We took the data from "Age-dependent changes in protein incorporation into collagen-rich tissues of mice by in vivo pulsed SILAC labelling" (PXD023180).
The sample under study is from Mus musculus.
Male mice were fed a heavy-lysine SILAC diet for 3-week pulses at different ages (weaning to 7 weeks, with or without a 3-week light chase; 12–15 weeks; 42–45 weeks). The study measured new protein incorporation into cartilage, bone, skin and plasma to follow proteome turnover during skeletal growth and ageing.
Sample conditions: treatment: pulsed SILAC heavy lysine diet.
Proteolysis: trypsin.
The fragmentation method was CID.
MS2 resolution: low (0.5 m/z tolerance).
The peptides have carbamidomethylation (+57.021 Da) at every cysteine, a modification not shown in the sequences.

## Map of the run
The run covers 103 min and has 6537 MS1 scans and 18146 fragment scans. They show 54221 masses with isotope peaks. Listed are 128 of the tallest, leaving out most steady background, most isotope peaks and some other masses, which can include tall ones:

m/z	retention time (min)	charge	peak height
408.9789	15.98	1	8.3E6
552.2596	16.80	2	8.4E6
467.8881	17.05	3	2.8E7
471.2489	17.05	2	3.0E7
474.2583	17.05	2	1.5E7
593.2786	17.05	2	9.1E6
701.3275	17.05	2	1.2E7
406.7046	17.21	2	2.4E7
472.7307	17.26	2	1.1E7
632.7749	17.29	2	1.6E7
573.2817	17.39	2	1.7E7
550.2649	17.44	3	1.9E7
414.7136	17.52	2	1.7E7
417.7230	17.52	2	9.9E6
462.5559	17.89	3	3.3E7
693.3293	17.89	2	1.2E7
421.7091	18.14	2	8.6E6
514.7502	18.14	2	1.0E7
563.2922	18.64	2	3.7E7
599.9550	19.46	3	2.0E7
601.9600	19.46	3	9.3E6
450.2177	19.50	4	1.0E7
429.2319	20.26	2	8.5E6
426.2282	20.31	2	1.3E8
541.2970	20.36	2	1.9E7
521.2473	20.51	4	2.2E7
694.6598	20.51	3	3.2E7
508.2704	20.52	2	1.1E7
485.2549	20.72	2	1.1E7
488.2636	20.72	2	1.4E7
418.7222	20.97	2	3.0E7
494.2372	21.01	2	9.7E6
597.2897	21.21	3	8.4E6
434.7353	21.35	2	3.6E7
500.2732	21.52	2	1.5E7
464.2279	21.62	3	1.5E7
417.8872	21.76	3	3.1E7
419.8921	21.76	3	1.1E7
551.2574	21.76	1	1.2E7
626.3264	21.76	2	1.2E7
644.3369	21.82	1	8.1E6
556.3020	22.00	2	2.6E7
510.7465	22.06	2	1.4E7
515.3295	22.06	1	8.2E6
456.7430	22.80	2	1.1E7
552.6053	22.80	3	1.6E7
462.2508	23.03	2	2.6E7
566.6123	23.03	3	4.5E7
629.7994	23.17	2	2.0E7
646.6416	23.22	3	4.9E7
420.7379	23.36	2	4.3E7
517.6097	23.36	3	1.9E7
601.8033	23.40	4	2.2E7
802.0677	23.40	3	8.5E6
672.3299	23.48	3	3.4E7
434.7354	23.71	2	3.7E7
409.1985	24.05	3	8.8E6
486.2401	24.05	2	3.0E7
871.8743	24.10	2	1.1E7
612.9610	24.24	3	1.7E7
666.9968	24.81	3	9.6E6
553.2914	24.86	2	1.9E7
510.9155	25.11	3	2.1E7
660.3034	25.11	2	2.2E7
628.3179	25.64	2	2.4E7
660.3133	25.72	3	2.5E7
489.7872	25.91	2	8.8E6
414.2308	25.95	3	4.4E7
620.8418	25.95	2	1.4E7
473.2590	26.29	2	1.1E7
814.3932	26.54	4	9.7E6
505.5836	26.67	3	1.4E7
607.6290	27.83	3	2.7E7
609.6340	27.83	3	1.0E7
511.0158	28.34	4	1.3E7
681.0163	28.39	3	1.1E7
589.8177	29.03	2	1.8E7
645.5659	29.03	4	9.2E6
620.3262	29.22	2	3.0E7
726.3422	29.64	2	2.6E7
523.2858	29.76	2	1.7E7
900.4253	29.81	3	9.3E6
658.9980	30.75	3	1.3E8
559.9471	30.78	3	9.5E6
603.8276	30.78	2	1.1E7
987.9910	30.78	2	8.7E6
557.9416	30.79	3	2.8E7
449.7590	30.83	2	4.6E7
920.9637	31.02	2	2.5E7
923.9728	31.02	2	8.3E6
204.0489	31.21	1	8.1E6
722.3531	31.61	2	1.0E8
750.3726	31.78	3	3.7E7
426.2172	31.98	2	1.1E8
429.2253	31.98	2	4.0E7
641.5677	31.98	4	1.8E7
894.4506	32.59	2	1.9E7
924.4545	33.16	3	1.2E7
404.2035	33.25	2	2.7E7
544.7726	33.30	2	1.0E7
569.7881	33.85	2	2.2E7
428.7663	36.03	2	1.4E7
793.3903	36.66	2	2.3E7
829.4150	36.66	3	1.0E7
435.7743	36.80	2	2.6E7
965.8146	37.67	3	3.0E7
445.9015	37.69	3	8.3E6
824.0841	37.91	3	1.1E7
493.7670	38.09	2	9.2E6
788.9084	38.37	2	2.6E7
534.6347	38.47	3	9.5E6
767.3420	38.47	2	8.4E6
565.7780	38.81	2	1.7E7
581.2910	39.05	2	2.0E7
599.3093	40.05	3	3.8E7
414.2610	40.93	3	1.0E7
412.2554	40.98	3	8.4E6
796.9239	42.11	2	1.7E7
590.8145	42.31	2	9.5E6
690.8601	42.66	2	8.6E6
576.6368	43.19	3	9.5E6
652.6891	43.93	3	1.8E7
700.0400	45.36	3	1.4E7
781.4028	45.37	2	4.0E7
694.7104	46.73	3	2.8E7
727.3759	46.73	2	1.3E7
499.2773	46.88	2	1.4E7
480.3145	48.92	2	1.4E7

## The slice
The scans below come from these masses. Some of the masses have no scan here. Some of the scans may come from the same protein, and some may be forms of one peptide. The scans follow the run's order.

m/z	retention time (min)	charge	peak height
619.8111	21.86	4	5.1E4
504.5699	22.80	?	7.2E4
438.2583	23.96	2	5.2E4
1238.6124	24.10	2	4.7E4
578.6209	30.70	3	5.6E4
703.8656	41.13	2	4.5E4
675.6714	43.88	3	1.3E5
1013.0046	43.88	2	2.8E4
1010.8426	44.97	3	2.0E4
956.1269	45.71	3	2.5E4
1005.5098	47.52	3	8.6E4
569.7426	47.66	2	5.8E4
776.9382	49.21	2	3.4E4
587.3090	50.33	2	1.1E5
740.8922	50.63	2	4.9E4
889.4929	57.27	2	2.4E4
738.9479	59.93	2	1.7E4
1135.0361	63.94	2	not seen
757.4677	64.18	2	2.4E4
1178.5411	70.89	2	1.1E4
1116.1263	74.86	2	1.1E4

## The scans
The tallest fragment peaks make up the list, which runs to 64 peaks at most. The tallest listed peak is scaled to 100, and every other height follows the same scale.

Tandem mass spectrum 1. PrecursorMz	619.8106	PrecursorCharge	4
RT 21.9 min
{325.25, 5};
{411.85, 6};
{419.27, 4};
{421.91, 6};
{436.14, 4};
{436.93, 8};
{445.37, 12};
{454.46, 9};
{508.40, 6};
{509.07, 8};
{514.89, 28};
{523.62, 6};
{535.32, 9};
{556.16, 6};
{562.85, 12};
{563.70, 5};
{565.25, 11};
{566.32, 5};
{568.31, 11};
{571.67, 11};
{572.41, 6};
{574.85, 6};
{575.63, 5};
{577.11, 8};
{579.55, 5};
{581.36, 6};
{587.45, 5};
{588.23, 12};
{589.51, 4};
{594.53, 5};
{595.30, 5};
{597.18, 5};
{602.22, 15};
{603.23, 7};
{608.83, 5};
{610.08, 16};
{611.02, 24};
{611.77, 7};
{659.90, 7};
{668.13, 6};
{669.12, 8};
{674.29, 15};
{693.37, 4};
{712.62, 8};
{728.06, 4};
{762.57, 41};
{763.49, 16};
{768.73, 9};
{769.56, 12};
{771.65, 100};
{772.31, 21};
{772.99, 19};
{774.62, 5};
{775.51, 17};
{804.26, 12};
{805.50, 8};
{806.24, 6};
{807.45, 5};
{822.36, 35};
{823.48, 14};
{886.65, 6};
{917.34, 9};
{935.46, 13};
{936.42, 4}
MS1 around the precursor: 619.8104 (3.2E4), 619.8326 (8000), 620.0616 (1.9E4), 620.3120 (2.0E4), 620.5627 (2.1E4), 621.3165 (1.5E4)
Candidate peptides:
#1 GPP(ox)GPAGTNGIP(ox)GTRGPSGEP(ox)GKNGAK: outside chance
Source protein: Collagen alpha-1(III) chain (Col3a1, P08121), if the peptide is right
Labelled peaks: 771.65 is y16++ | 514.89 is y16+++ | 325.25 is b4 | 822.36 is b10 | 935.46 is b11 | 762.57 is y16-H2O++ | 823.48 is b10 13C | 936.42 is b11 13C

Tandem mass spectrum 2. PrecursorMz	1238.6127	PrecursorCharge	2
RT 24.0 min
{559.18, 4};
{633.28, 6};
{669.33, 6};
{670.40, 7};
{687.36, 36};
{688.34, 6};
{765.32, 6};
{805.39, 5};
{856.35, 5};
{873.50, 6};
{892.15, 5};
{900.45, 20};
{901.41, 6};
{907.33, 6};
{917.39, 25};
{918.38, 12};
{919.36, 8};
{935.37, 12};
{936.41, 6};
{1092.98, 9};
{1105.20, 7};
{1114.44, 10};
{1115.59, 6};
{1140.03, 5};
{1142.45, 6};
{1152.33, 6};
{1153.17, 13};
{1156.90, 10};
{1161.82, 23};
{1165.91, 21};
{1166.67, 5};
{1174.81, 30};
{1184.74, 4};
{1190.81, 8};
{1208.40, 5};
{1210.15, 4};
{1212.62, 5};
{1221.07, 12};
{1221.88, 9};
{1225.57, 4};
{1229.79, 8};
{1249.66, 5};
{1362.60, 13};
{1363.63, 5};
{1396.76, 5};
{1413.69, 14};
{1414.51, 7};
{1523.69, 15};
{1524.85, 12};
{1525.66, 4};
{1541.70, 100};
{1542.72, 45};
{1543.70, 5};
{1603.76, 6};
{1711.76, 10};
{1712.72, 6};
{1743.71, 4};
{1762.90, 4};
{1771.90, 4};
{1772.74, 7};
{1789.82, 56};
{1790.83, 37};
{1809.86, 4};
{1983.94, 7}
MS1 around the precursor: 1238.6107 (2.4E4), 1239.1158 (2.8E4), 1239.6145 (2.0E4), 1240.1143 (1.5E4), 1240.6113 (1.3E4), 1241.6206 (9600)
Candidate peptides:
#1 GPP(ox)GPAGTNGIP(ox)GTRGPSGEP(ox)GKNGAK: outside chance
Source protein: Collagen alpha-1(III) chain (Col3a1, P08121), if the peptide is right
Labelled peaks: 687.36 is y7 | 873.50 is y9 | 1114.44 is y12 | 1541.70 is y16 | 1711.76 is y18 | 1983.94 is y21 | 1105.20 is y24++ | 1161.82 is y25++ | 1210.15 is y26++ | 765.32 is b9 | 935.37 is b11 | 1362.60 is b15 | 1603.76 is b18 | 1789.82 is b20 | 669.33 is y7-H2O | 670.40 is y7-NH3 | 1523.69 is y16-H2O | 633.28 is b8-H2O | 805.39 is b10-NH3 | 917.39 is b11-H2O | 1771.90 is b20-H2O | 1772.74 is b20-NH3 | 907.33 is a11 | 1092.98 is b24-NH3++ or b24-H2O++ | 688.34 is y7 13C | 936.41 is b11 13C | 1115.59 is y12 13C | 1363.63 is b15 13C | 1524.85 is y16-H2O 13C | 1542.72 is y16 13C | 1712.72 is y18 13C | 1790.83 is b20 13C

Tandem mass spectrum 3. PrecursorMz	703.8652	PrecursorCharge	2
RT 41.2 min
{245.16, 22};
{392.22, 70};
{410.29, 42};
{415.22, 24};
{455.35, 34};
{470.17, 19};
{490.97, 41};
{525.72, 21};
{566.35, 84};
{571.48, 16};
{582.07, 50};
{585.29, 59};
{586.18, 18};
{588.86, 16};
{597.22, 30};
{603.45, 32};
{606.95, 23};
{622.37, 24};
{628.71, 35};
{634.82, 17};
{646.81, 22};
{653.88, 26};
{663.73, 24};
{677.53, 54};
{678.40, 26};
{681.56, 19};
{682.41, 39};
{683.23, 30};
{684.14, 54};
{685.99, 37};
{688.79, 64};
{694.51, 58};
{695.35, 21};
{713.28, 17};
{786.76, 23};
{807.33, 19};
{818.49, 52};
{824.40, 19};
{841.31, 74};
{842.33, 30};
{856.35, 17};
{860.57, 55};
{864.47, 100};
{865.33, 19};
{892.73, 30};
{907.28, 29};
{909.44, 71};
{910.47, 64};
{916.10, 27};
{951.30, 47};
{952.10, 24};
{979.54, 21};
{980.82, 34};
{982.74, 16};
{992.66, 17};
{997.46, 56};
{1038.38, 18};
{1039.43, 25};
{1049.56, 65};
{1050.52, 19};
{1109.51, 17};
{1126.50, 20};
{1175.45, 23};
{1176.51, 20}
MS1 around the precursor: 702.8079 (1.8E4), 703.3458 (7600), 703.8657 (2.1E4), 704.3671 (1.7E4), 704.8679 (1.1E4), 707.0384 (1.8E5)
Candidate peptides:
#1 DELGQGLQGVEQK(+6): secure
Source protein: Cytoskeleton-associated protein 4 (Ckap4, Q8BMK4)
Labelled peaks: 410.29 is y3 | 566.35 is y5 | 694.51 is y6 | 807.33 is y7 | 864.47 is y8 | 992.66 is y9 | 1049.56 is y10 | 582.07 is y11++ | 245.16 is b2 | 415.22 is b4 | 713.28 is b7 | 841.31 is b8 | 997.46 is b10 | 1126.50 is b11 | 824.40 is b8-NH3 | 979.54 is b10-H2O | 1109.51 is b11-NH3 | 842.33 is b8 13C | 865.33 is y8 13C | 1050.52 is y10 13C

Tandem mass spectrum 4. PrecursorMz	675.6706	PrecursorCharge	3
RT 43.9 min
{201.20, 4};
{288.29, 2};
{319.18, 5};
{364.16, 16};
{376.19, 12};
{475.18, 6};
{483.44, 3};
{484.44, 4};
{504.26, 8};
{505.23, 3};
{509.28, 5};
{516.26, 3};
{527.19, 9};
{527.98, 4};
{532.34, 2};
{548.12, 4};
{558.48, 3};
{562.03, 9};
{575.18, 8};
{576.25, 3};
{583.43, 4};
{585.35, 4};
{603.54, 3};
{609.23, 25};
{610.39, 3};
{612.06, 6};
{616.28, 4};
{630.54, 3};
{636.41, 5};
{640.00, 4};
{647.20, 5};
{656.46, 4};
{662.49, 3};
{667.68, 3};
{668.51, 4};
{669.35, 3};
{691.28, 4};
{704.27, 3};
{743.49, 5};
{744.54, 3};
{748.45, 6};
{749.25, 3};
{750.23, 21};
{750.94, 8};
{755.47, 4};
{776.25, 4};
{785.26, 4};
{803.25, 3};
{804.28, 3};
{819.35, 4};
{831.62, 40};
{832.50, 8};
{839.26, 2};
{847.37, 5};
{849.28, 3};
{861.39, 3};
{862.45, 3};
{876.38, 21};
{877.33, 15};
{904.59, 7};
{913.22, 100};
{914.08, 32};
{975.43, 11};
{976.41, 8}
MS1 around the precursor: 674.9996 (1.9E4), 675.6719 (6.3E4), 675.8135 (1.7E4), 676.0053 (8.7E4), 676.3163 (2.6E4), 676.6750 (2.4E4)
Candidate peptides:
#1 SLYYYIQQDTK(+6)GDYQK(+6): secure
Source protein: Annexin A2 (Anxa2, P07356)
Labelled peaks: 616.28 is y5 | 376.19 is y6++ | 668.51 is y11++ | 831.62 is y13++ | 913.22 is y14++ | 609.23 is y14+++ | 201.20 is b2 | 364.16 is b3 | 527.19 is b4 | 803.25 is b6 | 750.23 is y6 or y12++

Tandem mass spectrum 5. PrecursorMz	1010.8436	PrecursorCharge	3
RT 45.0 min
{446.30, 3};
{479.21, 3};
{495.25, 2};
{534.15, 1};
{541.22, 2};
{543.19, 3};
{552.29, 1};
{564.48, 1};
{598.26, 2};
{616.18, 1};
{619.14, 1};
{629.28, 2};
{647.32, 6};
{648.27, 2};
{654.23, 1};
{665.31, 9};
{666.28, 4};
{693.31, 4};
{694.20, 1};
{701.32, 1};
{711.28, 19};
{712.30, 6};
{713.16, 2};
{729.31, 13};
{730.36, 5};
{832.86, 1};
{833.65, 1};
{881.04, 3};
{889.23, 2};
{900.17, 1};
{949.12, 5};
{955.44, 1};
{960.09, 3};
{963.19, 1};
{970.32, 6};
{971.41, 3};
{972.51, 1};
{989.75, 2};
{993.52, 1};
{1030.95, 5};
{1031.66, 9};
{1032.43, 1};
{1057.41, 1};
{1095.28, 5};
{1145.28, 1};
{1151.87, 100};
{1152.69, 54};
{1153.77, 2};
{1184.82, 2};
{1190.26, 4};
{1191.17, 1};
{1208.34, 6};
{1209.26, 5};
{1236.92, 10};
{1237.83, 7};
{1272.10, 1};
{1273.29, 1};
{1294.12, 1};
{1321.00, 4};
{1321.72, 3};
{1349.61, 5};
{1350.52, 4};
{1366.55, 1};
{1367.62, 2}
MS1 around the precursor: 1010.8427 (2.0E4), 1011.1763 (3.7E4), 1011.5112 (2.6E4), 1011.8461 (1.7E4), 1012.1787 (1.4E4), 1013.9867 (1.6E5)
Candidate peptides:
#1 GEM(ox)GPAGIP(ox)GAP(ox)GLIGARGPP(ox)GPAGTNGIP(ox)GTR: outside chance
Source protein: Collagen alpha-1(III) chain (Col3a1, P08121), if the peptide is right
Labelled peaks: 446.30 is y4 | 1030.95 is y22++ | 1095.28 is y24++ | 1151.87 is y25++ | 1321.00 is y29++ | 729.31 is b8 | 970.32 is b11 | 711.28 is b8-H2O | 1236.92 is y27++ or b28++ | 712.30 is b8-H2O 13C | 971.41 is b11 13C

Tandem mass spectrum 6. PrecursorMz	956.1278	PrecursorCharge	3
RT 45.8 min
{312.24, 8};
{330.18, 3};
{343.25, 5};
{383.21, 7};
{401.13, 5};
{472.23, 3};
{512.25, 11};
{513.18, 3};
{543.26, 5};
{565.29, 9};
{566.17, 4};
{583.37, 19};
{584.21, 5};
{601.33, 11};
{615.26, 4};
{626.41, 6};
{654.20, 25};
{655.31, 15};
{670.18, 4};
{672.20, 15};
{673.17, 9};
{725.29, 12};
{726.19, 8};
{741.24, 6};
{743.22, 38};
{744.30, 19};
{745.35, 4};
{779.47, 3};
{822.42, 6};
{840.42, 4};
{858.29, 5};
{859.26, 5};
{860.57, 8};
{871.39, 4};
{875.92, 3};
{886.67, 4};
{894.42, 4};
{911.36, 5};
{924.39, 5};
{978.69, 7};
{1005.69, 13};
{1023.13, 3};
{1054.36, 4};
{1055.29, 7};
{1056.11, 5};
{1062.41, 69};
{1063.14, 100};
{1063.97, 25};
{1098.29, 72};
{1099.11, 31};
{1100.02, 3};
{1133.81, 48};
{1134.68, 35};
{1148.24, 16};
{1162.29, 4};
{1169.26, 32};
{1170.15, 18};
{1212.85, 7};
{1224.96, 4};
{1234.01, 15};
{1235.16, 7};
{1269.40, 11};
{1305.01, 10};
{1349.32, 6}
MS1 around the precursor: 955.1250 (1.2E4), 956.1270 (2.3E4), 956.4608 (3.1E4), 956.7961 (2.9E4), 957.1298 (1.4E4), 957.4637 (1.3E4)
Candidate peptides:
#1 EEAAEAAAPASQNGDDLENLEDPEK(+6)LK(+6): secure
Source protein: C->U-editing enzyme APOBEC-2 (Apobec2, Q9WV35)
Labelled peaks: 626.41 is y5 | 741.24 is y6 | 978.69 is y17++ | 1062.41 is y19++ | 1098.29 is y20++ | 1133.81 is y21++ | 1169.26 is y22++ | 1269.40 is y24++ | 1305.01 is y25++ | 330.18 is b3 | 401.13 is b4 | 601.33 is b6 | 672.20 is b7 | 743.22 is b8 | 840.42 is b9 | 911.36 is b10 | 654.20 is b7-H2O | 725.29 is b8-H2O | 512.25 is y4-NH3 or b5-H2O | 1234.01 is b24++ or y23++ | 744.30 is b8 13C

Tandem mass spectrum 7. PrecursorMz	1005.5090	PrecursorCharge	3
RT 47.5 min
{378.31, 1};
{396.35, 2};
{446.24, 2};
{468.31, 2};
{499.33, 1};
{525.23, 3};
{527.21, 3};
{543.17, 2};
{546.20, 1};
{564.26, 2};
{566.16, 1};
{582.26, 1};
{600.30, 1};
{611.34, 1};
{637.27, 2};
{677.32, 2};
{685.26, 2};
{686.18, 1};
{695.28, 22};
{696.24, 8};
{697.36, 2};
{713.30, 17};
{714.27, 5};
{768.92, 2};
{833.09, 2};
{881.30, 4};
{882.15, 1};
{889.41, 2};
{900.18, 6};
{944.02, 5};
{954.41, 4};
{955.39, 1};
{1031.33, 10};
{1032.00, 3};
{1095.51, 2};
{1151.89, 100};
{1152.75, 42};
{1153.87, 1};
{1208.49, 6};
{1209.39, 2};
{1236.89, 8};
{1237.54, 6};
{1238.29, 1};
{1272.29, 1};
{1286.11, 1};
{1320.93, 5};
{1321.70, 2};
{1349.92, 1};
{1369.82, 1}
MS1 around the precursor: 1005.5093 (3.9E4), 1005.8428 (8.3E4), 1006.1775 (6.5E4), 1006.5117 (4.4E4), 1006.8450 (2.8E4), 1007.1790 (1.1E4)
Candidate peptides:
#1 GEMGPAGIP(ox)GAP(ox)GLIGARGPP(ox)GPAGTNGIP(ox)GTR: outside chance
Source protein: Collagen alpha-1(III) chain (Col3a1, P08121), if the peptide is right
Labelled peaks: 1031.33 is y22++ | 1151.89 is y25++ | 1236.89 is y27++ | 1320.93 is y29++ | 543.17 is b6 | 713.30 is b8 | 954.41 is b11 | 1237.54 is b14 | 525.23 is b6-H2O | 685.26 is a8 | 695.28 is b8-H2O or b16-H2O++ | 714.27 is b8 13C | 955.39 is b11 13C

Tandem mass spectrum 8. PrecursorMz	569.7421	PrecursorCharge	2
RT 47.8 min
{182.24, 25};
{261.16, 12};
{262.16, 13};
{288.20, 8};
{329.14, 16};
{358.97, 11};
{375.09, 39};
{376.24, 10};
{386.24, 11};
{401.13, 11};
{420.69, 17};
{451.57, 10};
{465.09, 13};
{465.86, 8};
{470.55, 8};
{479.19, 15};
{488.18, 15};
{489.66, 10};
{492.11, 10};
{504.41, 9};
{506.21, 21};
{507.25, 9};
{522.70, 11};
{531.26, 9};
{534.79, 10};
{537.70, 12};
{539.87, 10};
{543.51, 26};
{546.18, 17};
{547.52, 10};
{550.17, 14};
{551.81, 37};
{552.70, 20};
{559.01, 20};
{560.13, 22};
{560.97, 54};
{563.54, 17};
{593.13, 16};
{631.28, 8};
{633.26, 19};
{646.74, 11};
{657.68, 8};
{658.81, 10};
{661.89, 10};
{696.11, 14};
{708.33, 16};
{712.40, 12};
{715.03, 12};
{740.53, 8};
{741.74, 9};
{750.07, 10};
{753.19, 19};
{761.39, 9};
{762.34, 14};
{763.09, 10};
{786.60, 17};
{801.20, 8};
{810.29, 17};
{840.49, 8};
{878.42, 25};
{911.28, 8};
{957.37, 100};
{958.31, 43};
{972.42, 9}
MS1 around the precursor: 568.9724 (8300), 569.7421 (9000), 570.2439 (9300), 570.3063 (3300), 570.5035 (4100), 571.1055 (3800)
Candidate peptides:
#1 RYWSCGFY: secure
Source protein: Keratin associated protein 20-23 (krtap20-23, A0A087WPH4) (or a close relative)
Labelled peaks: 329.14 is y2 | 386.24 is y3 | 546.18 is y4 | 633.26 is y5 | 506.21 is b3 | 810.29 is b6 | 957.37 is b7 | 488.18 is b3-H2O | 288.20 is b4-H2O++ | 560.97 is precursor-H2O++ | 507.25 is b3 13C | 958.31 is b7 13C

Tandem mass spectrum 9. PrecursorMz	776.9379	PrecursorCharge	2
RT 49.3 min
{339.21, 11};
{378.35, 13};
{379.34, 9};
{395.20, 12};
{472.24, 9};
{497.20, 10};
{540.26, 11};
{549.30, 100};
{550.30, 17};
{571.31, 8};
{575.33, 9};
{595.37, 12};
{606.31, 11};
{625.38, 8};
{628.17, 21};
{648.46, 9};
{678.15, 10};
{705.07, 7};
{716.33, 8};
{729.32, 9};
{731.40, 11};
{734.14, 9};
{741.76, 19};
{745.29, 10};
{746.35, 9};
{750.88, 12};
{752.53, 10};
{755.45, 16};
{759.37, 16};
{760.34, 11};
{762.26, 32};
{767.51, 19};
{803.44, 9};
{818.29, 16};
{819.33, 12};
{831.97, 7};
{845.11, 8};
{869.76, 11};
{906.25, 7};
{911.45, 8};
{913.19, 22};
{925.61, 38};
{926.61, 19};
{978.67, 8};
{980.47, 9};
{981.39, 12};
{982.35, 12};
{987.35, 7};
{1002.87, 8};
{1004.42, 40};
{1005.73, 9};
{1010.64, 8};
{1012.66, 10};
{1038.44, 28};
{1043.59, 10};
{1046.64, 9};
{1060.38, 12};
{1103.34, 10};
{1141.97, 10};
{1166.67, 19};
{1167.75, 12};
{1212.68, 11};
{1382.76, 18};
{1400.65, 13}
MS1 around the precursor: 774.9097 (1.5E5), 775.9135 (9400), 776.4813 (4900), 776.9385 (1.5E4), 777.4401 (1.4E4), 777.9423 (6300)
Candidate peptides:
#1 TADVQIYNVPVTVK(+6): secure
Source protein: Desmocollin-3 (Dsc3, P55850)
Labelled peaks: 549.30 is y5 | 648.46 is y6 | 762.26 is y7 | 925.61 is y8 | 1038.44 is y9 | 1166.67 is y10 | 628.17 is b6 | 1004.42 is b9 | 1400.65 is b13 | 745.29 is y7-NH3 | 497.20 is b5-H2O | 987.35 is b9-NH3 | 1382.76 is b13-H2O | 550.30 is y5 13C | 926.61 is y8 13C | 1167.75 is y10 13C

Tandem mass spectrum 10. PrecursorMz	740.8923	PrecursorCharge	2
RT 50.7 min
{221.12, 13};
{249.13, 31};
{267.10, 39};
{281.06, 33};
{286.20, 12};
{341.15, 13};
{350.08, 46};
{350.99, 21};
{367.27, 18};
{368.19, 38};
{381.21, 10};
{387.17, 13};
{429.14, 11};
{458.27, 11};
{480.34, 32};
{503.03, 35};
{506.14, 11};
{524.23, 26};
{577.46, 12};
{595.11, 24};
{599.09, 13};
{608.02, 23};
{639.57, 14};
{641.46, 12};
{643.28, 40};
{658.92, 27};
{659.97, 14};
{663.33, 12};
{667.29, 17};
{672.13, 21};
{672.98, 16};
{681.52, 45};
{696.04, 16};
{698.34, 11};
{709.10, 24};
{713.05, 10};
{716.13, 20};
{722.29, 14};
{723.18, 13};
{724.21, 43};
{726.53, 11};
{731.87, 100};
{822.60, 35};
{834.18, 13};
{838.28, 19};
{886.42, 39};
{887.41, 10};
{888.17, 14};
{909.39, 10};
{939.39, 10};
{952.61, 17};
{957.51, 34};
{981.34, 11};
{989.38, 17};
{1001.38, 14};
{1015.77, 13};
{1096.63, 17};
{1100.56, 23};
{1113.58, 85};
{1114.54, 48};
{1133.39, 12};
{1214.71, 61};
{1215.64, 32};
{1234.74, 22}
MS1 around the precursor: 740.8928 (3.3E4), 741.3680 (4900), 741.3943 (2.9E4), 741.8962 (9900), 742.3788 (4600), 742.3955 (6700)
Candidate peptides:
#1 VFK(+6)VYNEAGVTFT: secure
Source protein: Glutamate dehydrogenase 1, mitochondrial (Glud1, P26443)
Labelled peaks: 267.10 is y2 | 368.19 is y3 | 524.23 is y5 | 724.21 is y7 | 838.28 is y8 | 1001.38 is y9 | 1100.56 is y10 | 1234.74 is y11 | 381.21 is b3 | 480.34 is b4 | 643.28 is b5 | 886.42 is b7 | 957.51 is b8 | 1113.58 is b10 | 1214.71 is b11 | 681.52 is b12++ | 249.13 is y2-H2O | 939.39 is b8-H2O | 1096.63 is b10-NH3 | 731.87 is precursor-H2O++ | 887.41 is b7 13C | 1114.54 is b10 13C | 1215.64 is b11 13C

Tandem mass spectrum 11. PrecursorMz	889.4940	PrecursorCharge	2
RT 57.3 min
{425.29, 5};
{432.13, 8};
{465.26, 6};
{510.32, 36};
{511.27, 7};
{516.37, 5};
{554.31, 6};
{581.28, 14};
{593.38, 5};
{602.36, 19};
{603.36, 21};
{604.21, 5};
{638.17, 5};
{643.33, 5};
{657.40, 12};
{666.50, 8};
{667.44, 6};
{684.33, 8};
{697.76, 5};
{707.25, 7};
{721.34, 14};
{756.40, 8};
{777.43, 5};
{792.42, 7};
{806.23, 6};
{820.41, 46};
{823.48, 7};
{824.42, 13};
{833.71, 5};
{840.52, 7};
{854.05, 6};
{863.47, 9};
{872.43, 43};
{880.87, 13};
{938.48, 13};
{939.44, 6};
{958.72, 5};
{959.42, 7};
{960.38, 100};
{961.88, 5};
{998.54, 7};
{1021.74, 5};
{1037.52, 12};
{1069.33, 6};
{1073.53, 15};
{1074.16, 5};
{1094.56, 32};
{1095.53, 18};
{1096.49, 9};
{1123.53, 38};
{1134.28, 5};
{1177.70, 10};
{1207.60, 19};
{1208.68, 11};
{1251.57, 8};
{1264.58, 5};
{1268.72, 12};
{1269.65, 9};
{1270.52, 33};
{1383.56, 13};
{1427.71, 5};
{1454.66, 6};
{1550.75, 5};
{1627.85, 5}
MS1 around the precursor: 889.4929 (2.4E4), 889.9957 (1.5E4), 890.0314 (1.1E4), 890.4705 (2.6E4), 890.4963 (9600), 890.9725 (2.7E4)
Candidate peptides:
#1 QVTLEIGVNNEAPFIK(+6): secure
Source protein: Desmocollin-3 (Dsc3, P55850)
Labelled peaks: 510.32 is y4 | 581.28 is y5 | 824.42 is y7 | 938.48 is y8 | 1037.52 is y9 | 1094.56 is y10 | 1207.60 is y11 | 1550.75 is y14 | 684.33 is b6 | 840.52 is b8 | 1268.72 is b12 | 425.29 is b4-NH3 | 554.31 is b5-NH3 | 666.50 is b6-H2O | 823.48 is b8-NH3 | 1251.57 is b12-NH3 | 511.27 is y4 13C | 939.44 is y8 13C | 1095.53 is y10 13C | 1208.68 is y11 13C | 1269.65 is b12 13C

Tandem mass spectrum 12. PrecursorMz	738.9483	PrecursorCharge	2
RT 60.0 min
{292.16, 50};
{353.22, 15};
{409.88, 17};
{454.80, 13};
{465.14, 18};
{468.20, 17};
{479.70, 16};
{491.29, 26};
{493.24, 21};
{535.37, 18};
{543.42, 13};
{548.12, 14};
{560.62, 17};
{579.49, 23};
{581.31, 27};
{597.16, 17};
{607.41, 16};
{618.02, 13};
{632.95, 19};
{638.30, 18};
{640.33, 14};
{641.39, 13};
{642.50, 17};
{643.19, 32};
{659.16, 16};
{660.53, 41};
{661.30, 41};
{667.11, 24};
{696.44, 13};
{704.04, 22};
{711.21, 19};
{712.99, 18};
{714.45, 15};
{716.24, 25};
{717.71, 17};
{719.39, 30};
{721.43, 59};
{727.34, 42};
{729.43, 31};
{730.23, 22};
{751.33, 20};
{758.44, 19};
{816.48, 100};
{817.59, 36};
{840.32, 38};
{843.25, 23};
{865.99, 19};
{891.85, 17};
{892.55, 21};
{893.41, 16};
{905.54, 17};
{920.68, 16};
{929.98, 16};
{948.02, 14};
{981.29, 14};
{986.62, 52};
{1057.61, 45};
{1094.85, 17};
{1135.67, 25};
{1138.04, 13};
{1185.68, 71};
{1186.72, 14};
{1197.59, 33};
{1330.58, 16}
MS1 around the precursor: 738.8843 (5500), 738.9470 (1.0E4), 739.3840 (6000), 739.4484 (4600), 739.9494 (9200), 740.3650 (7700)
Candidate peptides:
#1 YQQAGLPLIVLAGK(+6): secure
Source protein: Cytoplasmic aconitate hydratase (Aco1, P28271)
Labelled peaks: 493.24 is y5 | 719.39 is y7 | 816.48 is y8 | 986.62 is y10 | 1057.61 is y11 | 1185.68 is y12 | 292.16 is b2 | 491.29 is b4 | 548.12 is b5 | 758.44 is b7 | 643.19 is b6-H2O | 817.59 is y8 13C | 1186.72 is y12 13C

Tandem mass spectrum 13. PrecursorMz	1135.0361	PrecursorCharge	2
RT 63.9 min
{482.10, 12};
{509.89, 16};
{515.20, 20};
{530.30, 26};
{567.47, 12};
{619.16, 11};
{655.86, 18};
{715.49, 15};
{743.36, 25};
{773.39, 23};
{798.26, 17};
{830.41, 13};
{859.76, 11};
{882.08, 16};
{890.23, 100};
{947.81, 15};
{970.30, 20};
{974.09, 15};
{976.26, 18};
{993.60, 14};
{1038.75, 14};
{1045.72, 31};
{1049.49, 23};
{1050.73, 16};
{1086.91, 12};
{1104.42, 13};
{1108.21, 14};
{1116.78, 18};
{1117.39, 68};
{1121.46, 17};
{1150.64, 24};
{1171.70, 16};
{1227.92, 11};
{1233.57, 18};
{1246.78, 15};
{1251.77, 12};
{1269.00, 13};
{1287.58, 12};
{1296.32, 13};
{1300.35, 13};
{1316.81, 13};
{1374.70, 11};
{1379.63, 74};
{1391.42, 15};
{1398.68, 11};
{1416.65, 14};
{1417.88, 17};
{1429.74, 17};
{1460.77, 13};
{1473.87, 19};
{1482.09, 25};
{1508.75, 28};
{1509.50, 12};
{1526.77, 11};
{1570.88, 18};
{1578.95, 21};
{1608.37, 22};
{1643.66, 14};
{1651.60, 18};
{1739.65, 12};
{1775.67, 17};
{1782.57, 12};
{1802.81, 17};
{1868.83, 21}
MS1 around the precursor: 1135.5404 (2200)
Candidate peptides:
#1 (pyro)-QNTYETAVEENTYNVEILR: probable
Source protein: Desmocollin-3 (Dsc3, P55850)
Labelled peaks: 530.30 is y4 | 743.36 is y6 | 1121.46 is y9 | 1379.63 is y11 | 619.16 is b5 | 890.23 is b8 | 1526.77 is b13 | 1739.65 is b15 | 1868.83 is b16 | 1104.42 is y9-NH3 | 1233.57 is y10-NH3 | 1460.77 is y12-H2O | 773.39 is b7-H2O

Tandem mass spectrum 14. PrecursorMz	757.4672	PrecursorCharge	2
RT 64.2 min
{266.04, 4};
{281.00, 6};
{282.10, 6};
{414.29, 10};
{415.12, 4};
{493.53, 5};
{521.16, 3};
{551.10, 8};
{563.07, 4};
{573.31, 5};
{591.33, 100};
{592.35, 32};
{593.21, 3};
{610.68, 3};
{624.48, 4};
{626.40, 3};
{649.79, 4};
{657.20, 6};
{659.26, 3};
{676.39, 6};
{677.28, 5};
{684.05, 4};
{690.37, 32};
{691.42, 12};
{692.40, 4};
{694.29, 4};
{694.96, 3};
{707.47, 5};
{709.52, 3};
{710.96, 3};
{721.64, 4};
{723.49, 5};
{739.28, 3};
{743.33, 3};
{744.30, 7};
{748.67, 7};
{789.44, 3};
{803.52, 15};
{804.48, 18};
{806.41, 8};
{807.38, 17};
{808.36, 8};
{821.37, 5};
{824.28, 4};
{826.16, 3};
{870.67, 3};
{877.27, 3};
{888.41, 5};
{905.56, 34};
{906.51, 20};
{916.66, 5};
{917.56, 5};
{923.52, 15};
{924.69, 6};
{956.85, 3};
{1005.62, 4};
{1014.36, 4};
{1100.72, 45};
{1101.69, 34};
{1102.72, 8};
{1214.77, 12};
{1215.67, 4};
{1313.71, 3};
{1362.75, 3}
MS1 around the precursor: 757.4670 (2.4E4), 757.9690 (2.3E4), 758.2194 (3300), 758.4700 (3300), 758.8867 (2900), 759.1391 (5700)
Candidate peptides:
#1 VTVNPSLLVPLDLK(+6): secure
Source protein: Keratin, type II cytoskeletal 80 (Krt80, Q0VBK2) (or a close relative)
Labelled peaks: 591.33 is y5 | 690.37 is y6 | 803.52 is y7 | 916.66 is y8 | 1100.72 is y10 | 551.10 is y10++ | 1214.77 is y11 | 1313.71 is y12 | 414.29 is b4 | 923.52 is b9 | 573.31 is y5-H2O | 282.10 is b3-H2O | 694.29 is b7-NH3 | 806.41 is b8-H2O | 807.38 is b8-NH3 | 905.56 is b9-H2O | 415.12 is b4 13C | 592.35 is y5 13C | 691.42 is y6 13C | 808.36 is b8-NH3 13C | 924.69 is b9 13C | 1101.69 is y10 13C | 1215.67 is y11 13C

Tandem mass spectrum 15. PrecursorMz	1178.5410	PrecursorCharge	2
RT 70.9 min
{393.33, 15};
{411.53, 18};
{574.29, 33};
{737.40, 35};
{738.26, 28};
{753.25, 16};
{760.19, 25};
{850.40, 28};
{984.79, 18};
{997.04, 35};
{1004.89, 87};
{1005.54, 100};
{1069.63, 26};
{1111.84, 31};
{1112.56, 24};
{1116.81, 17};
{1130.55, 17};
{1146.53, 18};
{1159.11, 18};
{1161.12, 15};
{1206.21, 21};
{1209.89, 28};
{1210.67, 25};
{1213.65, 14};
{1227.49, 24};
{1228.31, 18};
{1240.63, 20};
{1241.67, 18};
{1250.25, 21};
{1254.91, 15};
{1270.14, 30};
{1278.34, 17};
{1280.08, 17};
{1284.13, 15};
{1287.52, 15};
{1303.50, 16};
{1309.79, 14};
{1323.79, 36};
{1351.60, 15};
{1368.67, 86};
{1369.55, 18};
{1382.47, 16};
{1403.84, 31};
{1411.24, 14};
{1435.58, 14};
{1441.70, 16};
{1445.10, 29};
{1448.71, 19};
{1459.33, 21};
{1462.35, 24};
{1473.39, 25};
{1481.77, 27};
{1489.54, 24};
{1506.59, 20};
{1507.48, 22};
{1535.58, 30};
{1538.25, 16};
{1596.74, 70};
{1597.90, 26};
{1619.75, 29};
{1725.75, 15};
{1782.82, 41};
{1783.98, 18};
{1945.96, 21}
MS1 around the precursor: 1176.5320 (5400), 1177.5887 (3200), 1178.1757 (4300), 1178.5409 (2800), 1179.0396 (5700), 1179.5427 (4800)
Candidate peptides:
#1 AFEPWEDIQENFLYYEEK(+6): secure
Source protein: C->U-editing enzyme APOBEC-2 (Apobec2, Q9WV35)
Labelled peaks: 574.29 is y4 | 737.40 is y5 | 850.40 is y6 | 1240.63 is y9 | 1368.67 is y10 | 1481.77 is y11 | 1596.74 is y12 | 1725.75 is y13 | 1004.89 is y15++ | 1069.63 is y16++ | 1506.59 is b12 | 1619.75 is b13 | 1782.82 is b14 | 1945.96 is b15 | 1351.60 is y10-NH3 | 1227.49 is b10-H2O | 1489.54 is b12-NH3 | 1228.31 is b10-H2O 13C | 1241.67 is y9 13C | 1369.55 is y10 13C | 1507.48 is b12 13C | 1597.90 is y12 13C | 1783.98 is b14 13C

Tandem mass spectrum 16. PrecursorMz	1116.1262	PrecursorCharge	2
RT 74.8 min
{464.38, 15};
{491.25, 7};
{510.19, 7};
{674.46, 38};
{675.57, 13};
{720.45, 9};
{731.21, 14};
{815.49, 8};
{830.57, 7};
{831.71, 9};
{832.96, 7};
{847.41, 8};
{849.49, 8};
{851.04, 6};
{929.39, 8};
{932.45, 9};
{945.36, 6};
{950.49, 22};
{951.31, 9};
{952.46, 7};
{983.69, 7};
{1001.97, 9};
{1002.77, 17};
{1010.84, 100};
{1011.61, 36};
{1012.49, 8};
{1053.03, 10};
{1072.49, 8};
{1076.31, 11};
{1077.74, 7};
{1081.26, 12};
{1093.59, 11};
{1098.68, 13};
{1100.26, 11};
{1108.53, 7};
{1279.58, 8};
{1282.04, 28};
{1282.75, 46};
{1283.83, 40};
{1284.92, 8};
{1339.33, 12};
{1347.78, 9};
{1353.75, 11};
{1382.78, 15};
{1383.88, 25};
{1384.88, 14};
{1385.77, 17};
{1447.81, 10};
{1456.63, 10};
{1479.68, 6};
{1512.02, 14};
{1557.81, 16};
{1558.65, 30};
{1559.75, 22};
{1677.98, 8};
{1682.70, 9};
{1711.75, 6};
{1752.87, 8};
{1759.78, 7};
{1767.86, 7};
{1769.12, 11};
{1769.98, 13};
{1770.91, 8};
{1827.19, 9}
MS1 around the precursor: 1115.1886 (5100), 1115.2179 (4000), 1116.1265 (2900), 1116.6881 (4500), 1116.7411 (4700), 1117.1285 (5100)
Candidate peptides:
#1 VIPYFTQTPYSFLPLPTIK(+6): uncertain
Source protein: Basement membrane-specific heparan sulfate proteoglycan core protein (Hspg2, E9PZ16), if the peptide is right
Labelled peaks: 464.38 is y4 | 674.46 is y6 | 1382.78 is y12 | 849.49 is b7 | 950.49 is b8 | 1557.81 is b13 | 1767.86 is b15 | 932.45 is b8-H2O | 1279.58 is b11-H2O | 675.57 is y6 13C | 951.31 is b8 13C

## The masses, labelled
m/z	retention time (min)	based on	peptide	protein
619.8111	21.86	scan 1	GPP(ox)GPAGTNGIP(ox)GTRGPSGEP(ox)GKNGAK (only a guess)	Col3a1, if the peptide is right
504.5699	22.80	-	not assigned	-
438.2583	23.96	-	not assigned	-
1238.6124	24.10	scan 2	GPP(ox)GPAGTNGIP(ox)GTRGPSGEP(ox)GKNGAK (only a guess)	Col3a1, if the peptide is right
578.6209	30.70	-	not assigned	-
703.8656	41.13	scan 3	DELGQGLQGVEQK(+6)	Ckap4
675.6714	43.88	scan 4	SLYYYIQQDTK(+6)GDYQK(+6)	Anxa2
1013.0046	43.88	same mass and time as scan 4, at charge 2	SLYYYIQQDTK(+6)GDYQK(+6)	Anxa2
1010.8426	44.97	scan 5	GEM(ox)GPAGIP(ox)GAP(ox)GLIGARGPP(ox)GPAGTNGIP(ox)GTR (only a guess)	Col3a1, if the peptide is right
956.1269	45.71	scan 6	EEAAEAAAPASQNGDDLENLEDPEK(+6)LK(+6)	Apobec2
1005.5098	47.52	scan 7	GEMGPAGIP(ox)GAP(ox)GLIGARGPP(ox)GPAGTNGIP(ox)GTR (only a guess)	Col3a1, if the peptide is right
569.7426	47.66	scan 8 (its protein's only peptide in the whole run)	RYWSCGFY	krtap20-23 (or a close relative) (rests on one peptide)
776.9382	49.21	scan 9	TADVQIYNVPVTVK(+6)	Dsc3
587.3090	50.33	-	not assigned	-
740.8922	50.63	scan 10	VFK(+6)VYNEAGVTFT	Glud1
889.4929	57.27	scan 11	QVTLEIGVNNEAPFIK(+6)	Dsc3
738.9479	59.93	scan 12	YQQAGLPLIVLAGK(+6)	Aco1
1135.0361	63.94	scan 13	(pyro)-QNTYETAVEENTYNVEILR	Dsc3
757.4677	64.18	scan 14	VTVNPSLLVPLDLK(+6)	Krt80 (or a close relative)
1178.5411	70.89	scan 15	AFEPWEDIQENFLYYEEK(+6)	Apobec2
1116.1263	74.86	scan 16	VIPYFTQTPYSFLPLPTIK(+6) (uncertain)	Hspg2, if the peptide is right

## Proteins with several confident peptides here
- Scans 6 and 15: 2 peptides of C->U-editing enzyme APOBEC-2 (Apobec2, Q9WV35). These scans cover residues 5-31 and 201-218 of its 224 residues.
- Scans 9, 11 and 13: 3 peptides of Desmocollin-3 (Dsc3, P55850). These scans cover residues 357-375, 430-445 and 641-654 of its 896 residues.